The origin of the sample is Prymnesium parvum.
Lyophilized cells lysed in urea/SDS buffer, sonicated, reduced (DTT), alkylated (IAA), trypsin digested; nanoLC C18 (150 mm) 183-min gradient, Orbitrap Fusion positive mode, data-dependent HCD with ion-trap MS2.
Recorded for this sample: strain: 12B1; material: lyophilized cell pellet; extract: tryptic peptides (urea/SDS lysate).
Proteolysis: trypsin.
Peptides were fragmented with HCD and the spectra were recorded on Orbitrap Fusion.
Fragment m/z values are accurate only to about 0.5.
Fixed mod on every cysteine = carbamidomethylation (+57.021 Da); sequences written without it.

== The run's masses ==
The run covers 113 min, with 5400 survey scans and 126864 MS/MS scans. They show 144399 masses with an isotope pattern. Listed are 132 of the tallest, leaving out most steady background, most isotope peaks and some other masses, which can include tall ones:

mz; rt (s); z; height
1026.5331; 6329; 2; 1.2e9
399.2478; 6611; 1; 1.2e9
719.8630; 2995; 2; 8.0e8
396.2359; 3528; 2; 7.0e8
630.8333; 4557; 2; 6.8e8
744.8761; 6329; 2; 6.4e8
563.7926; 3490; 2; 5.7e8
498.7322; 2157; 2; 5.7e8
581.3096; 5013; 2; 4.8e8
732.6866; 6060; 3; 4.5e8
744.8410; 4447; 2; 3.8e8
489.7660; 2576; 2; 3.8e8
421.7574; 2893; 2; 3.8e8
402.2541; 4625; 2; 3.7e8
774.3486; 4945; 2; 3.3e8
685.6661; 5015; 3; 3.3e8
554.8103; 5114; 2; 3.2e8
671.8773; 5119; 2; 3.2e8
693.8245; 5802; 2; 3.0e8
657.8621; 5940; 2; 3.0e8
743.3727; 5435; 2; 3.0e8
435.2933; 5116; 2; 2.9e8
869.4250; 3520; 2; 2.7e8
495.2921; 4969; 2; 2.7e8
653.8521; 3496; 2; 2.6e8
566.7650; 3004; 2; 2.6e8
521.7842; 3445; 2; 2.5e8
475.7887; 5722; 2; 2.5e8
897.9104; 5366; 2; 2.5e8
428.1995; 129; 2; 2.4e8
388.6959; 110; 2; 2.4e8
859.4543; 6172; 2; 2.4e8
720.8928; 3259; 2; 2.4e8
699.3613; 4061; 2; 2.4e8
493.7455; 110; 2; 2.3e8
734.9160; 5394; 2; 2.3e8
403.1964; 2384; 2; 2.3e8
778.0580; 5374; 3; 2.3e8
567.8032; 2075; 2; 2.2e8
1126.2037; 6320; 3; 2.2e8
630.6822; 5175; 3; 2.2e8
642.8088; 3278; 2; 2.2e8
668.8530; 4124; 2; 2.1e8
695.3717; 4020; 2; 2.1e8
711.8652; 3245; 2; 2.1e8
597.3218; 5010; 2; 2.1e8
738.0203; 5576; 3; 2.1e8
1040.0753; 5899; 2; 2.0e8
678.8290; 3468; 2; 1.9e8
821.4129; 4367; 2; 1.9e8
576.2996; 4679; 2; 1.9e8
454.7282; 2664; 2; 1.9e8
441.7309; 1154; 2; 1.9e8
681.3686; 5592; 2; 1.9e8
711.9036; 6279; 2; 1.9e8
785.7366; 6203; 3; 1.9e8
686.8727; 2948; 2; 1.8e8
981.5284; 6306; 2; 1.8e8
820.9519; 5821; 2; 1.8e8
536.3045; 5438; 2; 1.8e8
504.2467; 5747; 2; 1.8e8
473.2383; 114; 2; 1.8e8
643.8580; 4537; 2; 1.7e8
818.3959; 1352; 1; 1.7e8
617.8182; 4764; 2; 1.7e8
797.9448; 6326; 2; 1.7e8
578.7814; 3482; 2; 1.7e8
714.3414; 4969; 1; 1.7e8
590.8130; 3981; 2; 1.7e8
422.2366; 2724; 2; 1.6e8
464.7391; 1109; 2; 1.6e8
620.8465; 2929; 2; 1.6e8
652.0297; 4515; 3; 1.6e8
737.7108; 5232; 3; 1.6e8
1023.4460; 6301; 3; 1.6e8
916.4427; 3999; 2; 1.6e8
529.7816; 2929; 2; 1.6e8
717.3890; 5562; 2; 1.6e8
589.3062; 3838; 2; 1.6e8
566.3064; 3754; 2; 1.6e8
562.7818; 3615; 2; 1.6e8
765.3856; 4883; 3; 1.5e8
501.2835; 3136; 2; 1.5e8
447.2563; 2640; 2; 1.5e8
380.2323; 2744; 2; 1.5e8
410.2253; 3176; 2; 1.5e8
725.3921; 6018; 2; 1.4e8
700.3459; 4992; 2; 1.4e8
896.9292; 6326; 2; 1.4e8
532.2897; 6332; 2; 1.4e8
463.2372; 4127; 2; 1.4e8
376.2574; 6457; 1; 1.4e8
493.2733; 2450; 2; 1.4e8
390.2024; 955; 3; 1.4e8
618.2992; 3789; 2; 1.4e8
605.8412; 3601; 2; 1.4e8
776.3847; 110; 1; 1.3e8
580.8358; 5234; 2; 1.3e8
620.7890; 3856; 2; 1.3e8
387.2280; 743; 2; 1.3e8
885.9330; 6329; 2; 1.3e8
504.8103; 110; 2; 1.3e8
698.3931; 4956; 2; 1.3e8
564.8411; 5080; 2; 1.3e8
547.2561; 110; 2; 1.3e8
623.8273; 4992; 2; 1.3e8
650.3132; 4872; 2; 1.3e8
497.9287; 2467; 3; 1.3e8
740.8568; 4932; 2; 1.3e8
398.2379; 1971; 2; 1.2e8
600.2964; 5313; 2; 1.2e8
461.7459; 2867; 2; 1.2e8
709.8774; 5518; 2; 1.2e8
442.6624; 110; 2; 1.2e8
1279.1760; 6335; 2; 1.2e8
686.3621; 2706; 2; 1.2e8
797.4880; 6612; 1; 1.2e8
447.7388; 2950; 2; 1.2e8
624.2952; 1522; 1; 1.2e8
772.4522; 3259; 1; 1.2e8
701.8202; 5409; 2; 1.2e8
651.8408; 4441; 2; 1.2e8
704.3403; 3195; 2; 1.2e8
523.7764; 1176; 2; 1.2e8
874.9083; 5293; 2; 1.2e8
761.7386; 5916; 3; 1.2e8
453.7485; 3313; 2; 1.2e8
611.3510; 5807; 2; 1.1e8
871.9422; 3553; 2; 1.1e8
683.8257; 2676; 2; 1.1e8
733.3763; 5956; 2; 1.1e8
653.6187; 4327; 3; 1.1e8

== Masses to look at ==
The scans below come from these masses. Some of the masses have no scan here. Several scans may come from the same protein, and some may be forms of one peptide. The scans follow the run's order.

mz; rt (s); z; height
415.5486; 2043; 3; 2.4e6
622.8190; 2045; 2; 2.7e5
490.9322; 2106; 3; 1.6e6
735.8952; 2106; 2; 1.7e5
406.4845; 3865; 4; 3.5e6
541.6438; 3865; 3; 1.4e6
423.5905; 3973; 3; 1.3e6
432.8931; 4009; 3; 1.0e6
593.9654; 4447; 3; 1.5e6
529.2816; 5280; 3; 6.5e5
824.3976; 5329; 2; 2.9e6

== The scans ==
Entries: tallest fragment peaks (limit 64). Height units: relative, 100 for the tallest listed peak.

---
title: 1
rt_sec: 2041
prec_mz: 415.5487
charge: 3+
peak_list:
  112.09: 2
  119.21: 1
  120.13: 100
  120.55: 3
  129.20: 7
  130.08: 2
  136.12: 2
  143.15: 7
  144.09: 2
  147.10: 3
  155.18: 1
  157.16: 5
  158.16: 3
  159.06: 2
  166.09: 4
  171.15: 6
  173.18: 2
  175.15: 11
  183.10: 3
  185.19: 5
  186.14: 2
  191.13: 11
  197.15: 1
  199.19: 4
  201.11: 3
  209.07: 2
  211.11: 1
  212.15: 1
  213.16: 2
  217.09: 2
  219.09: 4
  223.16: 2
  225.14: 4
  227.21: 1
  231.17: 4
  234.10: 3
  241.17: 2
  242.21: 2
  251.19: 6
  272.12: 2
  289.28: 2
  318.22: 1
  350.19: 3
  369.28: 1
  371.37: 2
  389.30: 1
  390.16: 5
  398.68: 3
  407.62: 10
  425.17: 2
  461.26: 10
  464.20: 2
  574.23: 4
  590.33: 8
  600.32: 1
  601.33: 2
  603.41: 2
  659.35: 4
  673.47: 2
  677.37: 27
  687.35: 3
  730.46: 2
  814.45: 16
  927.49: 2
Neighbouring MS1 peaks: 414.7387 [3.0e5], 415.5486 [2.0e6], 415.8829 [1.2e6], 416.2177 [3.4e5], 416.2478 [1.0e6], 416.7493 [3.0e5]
Proposed sequence: FAVIHSEAGSAR (99%)
Matched peaks:
175.15 → y1
390.16 → y4
461.26 → y5
231.17 → y5 2+
590.33 → y6
677.37 → y7
814.45 → y8
407.62 → y8 2+
927.49 → y9
219.09 → b2
157.16 → y1-H2O
659.35 → y7-H2O
201.11 → b2-H2O
191.13 → a2
120.13 → F immonium

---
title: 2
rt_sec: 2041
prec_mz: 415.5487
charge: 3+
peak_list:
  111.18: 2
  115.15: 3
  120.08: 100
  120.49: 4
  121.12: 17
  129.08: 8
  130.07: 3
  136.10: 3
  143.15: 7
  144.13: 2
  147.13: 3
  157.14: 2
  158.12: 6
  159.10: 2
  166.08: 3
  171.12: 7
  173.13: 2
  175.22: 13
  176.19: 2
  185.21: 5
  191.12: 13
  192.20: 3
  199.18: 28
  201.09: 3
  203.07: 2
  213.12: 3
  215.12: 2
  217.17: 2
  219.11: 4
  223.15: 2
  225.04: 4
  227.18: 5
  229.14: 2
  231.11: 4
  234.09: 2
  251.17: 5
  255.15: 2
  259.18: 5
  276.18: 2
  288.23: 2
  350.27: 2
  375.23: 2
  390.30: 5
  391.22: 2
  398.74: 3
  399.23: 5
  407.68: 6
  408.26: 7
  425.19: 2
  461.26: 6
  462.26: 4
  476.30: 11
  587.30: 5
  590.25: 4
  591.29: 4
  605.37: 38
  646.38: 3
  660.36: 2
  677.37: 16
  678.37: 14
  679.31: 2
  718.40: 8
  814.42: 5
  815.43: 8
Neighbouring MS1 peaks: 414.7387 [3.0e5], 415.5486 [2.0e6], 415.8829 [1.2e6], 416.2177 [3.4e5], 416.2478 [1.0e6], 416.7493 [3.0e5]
The same precursor as scan 1 and at about the same time. Shared peaks include that scan's b2, y1, y4, y5, y6, y7, y8 and y8 2+.
Proposed sequence: FAVIHSEAGSAR (99%)
Matched peaks:
175.22 → y1
390.30 → y4
461.26 → y5
590.25 → y6
677.37 → y7
814.42 → y8
407.68 → y8 2+
219.11 → b2
157.14 → y1-H2O
229.14 → y2-NH3
201.09 → b2-H2O
191.12 → a2
120.08 → F immonium

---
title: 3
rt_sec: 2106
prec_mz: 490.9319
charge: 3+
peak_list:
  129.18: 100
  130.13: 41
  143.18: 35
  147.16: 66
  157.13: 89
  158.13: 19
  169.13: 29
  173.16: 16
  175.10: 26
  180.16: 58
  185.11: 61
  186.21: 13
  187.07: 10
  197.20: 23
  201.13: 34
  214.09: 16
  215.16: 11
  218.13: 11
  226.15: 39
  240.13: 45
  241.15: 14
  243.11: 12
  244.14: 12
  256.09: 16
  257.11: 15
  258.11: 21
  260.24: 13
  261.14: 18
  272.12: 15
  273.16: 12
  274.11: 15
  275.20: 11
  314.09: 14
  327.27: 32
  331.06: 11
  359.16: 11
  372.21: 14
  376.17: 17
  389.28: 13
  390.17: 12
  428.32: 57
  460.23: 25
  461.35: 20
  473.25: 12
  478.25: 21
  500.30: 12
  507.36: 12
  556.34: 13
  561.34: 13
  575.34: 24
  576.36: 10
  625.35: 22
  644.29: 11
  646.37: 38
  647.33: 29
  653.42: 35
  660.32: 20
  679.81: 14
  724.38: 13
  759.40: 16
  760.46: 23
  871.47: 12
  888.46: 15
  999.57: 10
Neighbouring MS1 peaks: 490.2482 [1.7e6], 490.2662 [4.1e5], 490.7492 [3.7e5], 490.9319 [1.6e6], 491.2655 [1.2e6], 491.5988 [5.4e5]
Proposed sequence: LAAAEQQLADANKK (99%)
Matched peaks:
147.16 → y1
275.20 → y2
389.28 → y3
460.23 → y4
575.34 → y5
646.37 → y6
759.40 → y7
185.11 → b2
256.09 → b3
327.27 → b4
372.21 → y3-NH3
157.13 → a2
556.34 → a6
576.36 → y5 M+1

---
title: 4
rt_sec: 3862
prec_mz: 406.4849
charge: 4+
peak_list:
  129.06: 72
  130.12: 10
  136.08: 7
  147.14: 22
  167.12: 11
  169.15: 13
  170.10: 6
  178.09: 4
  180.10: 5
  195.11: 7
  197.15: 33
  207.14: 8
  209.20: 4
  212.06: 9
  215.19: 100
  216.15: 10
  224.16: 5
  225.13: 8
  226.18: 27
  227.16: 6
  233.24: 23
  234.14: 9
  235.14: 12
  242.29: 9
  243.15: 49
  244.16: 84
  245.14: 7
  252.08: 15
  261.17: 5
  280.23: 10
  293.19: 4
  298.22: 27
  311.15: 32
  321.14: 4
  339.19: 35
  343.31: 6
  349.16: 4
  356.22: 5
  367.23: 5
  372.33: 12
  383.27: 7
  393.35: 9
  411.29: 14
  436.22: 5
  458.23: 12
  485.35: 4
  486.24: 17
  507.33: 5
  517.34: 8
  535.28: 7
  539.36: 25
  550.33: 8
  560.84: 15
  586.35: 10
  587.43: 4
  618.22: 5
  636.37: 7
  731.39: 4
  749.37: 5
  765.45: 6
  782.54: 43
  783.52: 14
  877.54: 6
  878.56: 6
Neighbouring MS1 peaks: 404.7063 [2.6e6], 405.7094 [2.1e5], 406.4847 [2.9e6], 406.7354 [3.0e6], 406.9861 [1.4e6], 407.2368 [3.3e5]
Proposed sequence: IELFSGGHPVTLKPK (99%)
Matched peaks:
147.14 → y1
244.16 → y2
372.33 → y3
485.35 → y4
586.35 → y5
343.31 → y6 2+
782.54 → y7
517.34 → y10 2+
243.15 → b2
356.22 → b3
129.06 → y1-H2O
226.18 → y2-H2O
225.13 → b2-H2O
215.19 → a2
560.84 → y11 2+ or b11-H2O 2+
587.43 → y5 M+1
783.52 → y7 M+1

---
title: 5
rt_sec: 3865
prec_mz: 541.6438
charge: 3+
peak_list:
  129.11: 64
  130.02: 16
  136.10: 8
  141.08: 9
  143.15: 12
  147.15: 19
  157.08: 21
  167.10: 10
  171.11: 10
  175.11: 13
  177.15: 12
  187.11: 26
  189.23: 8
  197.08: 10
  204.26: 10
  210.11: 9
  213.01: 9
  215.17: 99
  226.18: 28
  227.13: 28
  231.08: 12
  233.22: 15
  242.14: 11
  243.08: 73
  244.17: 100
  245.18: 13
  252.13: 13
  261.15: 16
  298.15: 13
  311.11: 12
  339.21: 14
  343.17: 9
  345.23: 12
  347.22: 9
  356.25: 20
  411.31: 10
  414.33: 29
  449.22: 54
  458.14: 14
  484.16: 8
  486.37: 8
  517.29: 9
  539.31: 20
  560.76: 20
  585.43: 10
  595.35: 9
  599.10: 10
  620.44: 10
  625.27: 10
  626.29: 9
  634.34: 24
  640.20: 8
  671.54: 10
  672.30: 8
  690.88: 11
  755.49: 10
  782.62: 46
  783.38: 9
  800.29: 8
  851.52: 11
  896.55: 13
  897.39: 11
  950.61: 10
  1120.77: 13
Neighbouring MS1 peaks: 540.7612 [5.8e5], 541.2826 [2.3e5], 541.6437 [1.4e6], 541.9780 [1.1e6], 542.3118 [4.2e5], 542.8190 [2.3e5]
Same neutral mass as scan 4, in a different charge state and at about the same time. The peaks in common include that scan's b2, b3, y1, y2, y7 and y10 2+.
Proposed sequence: IELFSGGHPVTLKPK (99%)
Matched peaks:
147.15 → y1
244.17 → y2
782.62 → y7
517.29 → y10 2+
1120.77 → y11
634.34 → y12 2+
755.49 → y14 2+
243.08 → b2
356.25 → b3
129.11 → y1-H2O
227.13 → y2-NH3
215.17 → a2
226.18 → y2-H2O or b2-NH3
560.76 → y11 2+ or b11-H2O 2+
690.88 → y13 2+ or b13 2+

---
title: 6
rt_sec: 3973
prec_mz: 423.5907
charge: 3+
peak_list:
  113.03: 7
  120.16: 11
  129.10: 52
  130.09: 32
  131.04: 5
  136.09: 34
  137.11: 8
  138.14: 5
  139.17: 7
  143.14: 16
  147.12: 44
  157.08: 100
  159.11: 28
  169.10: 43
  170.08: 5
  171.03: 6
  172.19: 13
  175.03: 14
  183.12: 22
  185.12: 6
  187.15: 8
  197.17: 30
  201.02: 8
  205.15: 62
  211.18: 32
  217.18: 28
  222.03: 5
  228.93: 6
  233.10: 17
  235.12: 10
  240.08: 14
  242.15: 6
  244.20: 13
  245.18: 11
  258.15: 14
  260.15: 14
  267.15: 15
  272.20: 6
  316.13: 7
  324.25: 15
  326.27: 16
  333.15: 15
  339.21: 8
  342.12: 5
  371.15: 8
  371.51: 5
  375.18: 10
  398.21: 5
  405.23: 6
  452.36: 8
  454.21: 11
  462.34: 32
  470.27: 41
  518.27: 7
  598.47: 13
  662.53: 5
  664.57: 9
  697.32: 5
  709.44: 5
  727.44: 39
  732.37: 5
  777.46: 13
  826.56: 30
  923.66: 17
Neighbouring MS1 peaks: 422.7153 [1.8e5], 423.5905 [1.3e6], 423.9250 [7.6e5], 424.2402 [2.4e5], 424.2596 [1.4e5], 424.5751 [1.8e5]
Proposed sequence: TMLPVEKPLLK (99%)
Matched peaks:
147.12 → y1
260.15 → y2
187.15 → y3 2+
470.27 → y4
598.47 → y5
727.44 → y6
826.56 → y7
923.66 → y8
462.34 → y8 2+
233.10 → b2
129.10 → y1-H2O
242.15 → y2-H2O
452.36 → y4-H2O
709.44 → y6-H2O
205.15 → a2

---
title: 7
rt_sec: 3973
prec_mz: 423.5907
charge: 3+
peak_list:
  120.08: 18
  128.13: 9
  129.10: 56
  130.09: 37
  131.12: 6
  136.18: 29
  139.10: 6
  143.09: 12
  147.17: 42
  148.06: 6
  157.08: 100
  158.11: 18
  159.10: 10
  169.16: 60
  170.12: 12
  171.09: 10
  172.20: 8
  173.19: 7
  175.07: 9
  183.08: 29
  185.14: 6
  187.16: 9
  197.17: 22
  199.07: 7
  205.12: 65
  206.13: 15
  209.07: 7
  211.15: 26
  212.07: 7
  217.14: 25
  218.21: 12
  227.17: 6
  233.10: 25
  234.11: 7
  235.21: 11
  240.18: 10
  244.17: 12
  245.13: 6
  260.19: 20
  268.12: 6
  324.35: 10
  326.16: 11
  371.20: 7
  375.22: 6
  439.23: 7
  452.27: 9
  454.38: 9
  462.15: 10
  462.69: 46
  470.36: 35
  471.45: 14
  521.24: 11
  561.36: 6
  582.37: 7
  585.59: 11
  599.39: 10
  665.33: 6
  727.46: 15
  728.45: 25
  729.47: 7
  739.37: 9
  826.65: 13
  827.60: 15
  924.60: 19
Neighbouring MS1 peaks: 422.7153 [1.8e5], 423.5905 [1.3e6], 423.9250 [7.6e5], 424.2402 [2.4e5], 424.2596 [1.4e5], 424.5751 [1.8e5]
Same precursor as scan 6 and at about the same time. The peaks in common include scan 6's b2, y1, y2, y3 2+, y4, y6, y7 and y8 2+.
Proposed sequence: TMLPVEKPLLK (99%)
Matched peaks:
147.17 → y1
260.19 → y2
187.16 → y3 2+
470.36 → y4
727.46 → y6
826.65 → y7
462.69 → y8 2+
233.10 → b2
129.10 → y1-H2O
205.12 → a2
471.45 → y4 M+1

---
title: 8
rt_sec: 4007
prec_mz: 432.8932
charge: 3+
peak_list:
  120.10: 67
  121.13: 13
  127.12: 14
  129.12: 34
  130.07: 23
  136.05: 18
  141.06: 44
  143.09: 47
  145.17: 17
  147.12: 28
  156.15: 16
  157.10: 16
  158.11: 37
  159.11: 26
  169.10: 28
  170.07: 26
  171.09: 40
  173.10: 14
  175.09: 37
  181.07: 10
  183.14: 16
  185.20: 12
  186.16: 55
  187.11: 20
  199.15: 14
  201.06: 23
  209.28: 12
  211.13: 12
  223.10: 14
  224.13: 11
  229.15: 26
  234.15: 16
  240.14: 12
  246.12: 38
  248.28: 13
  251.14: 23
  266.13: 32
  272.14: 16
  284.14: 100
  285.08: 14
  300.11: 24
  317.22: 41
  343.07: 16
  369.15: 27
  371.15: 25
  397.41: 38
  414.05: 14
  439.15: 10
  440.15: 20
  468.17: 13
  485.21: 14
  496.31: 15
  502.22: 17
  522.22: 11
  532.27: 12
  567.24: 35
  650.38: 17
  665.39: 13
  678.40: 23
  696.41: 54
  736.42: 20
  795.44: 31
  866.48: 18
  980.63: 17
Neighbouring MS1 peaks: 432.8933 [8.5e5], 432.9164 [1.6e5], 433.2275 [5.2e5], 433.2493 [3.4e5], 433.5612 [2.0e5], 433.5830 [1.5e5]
Proposed sequence: ANMNAVEAVLHK (99%)
Matched peaks:
147.12 → y1
284.14 → y2
397.41 → y3
199.15 → y3 2+
496.31 → y4
567.24 → y5
696.41 → y6
795.44 → y7
866.48 → y8
980.63 → y9
186.16 → b2
317.22 → b3
502.22 → b5
129.12 → y1-H2O
169.10 → b2-NH3
300.11 → b3-NH3
414.05 → b4-NH3
485.21 → b5-NH3
158.11 → a2
266.13 → y7 3+ or y2-H2O

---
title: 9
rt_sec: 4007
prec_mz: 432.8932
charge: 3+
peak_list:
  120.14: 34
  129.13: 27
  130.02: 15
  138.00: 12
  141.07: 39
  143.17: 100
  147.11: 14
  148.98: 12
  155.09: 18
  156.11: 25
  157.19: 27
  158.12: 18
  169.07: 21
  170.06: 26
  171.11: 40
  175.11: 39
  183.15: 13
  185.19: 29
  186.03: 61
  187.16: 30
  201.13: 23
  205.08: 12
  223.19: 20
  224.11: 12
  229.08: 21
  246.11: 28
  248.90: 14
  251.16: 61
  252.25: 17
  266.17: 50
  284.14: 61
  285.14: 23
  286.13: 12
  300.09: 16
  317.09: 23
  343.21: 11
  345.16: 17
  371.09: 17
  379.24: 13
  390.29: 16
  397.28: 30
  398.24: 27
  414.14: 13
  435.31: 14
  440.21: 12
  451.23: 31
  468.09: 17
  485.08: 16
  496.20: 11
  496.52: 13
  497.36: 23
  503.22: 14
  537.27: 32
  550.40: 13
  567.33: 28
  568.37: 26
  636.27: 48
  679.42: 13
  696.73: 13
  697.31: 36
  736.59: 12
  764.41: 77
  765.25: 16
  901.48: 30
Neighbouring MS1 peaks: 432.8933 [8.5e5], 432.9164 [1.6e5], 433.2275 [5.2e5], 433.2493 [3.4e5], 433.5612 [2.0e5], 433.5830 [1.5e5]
The same precursor as scan 8 and at about the same time. Recurring here: that scan's b2, b3, y1, y2, y3, y4 and y5.
Proposed sequence: ANMNAVEAVLHK (99%)
Matched peaks:
147.11 → y1
284.14 → y2
397.28 → y3
496.20 → y4
567.33 → y5
186.03 → b2
317.09 → b3
129.13 → y1-H2O
379.24 → y3-H2O
169.07 → b2-NH3
300.09 → b3-NH3
414.14 → b4-NH3
266.17 → y2-H2O or y7 3+

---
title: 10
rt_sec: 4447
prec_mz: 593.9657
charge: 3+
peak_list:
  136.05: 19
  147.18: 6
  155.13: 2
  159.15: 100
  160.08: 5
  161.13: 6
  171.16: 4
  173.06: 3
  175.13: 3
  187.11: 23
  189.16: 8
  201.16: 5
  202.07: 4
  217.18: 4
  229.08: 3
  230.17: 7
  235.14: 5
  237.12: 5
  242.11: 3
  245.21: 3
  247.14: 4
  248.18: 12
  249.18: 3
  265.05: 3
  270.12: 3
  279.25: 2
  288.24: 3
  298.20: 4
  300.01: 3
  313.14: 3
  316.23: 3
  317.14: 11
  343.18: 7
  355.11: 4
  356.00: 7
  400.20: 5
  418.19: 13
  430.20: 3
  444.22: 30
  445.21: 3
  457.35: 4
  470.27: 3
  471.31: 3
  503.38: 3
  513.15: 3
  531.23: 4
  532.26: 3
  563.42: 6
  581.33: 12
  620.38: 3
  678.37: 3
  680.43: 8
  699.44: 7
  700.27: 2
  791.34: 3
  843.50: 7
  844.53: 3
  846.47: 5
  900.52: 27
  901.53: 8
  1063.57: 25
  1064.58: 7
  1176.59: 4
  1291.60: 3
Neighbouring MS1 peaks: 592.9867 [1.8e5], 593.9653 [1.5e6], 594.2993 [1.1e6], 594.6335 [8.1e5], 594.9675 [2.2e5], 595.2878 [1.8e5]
Proposed sequence: SVTSNDLYGYVHPVTK (99%)
Matched peaks:
147.18 → y1
248.18 → y2
444.22 → y4
581.33 → y5
680.43 → y6
843.50 → y7
900.52 → y8
1063.57 → y9
1176.59 → y10
1291.60 → y11
187.11 → b2
288.24 → b3
230.17 → y2-H2O
563.42 → y5-H2O
270.12 → b3-H2O
699.44 → b7-H2O
159.15 → a2
136.05 → Y immonium
445.21 → y4 M+1
844.53 → y7 M+1
901.53 → y8 M+1
1064.58 → y9 M+1

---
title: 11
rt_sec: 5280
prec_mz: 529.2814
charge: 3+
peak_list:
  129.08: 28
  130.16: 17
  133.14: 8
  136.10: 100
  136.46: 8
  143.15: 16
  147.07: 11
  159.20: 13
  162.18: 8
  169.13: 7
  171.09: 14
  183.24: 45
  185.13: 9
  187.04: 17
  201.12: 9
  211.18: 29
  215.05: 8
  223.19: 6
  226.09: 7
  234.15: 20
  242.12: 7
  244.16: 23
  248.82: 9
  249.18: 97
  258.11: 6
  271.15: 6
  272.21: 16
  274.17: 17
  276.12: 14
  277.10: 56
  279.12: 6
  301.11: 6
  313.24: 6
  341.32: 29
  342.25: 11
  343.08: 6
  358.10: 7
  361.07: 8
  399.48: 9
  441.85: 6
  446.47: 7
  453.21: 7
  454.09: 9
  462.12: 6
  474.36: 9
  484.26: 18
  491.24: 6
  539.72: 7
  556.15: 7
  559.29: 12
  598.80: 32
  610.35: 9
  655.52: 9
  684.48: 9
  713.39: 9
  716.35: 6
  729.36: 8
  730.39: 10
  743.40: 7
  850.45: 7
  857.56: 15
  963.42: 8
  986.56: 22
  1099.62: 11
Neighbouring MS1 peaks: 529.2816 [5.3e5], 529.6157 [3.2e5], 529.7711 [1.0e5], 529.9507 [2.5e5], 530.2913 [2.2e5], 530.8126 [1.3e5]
Proposed sequence: LYLPLENMQHLSK (99%)
Matched peaks:
147.07 → y1
234.15 → y2
484.26 → y4
743.40 → y6
248.82 → y6 3+
857.56 → y7
986.56 → y8
1099.62 → y9
598.80 → y10 2+
655.52 → y11 2+
277.10 → b2
729.36 → b6
129.08 → y1-H2O
249.18 → a2
136.10 → Y immonium

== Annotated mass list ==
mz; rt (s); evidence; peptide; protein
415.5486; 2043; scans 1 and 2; FAVIHSEAGSAR; Eukaryotic translation initiation factor 3 subunit B (A0AB34IWB1)
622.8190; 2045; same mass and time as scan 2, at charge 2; FAVIHSEAGSAR; Eukaryotic translation initiation factor 3 subunit B (A0AB34IWB1)
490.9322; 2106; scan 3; LAAAEQQLADANKK; Uncharacterized protein (A0AB34K876)
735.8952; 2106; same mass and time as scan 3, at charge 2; LAAAEQQLADANKK; Uncharacterized protein (A0AB34K876)
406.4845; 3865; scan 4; IELFSGGHPVTLKPK; Isocitrate dehydrogenase (NADP(+)) (A0AB34IZW7)
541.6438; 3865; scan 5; IELFSGGHPVTLKPK; Isocitrate dehydrogenase (NADP(+)) (A0AB34IZW7)
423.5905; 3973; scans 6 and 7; TMLPVEKPLLK; Uncharacterized protein (A0AB34K876)
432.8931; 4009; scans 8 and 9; ANMNAVEAVLHK; Uncharacterized protein (A0AB34K876)
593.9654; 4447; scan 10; SVTSNDLYGYVHPVTK; Uncharacterized protein (A0AB34K876)
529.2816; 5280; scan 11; LYLPLENMQHLSK; Uncharacterized protein (A0AB34K876)
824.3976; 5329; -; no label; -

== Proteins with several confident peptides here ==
- Scans 3, 6, 7, 8, 9, 10 and 11: 5 peptides of Uncharacterized protein (AB1Y20_001598, A0AB34K876). These scans cover residues 718-728, 777-788, 2175-2190, 2768-2780 and 3297-3310 of its 4575 residues.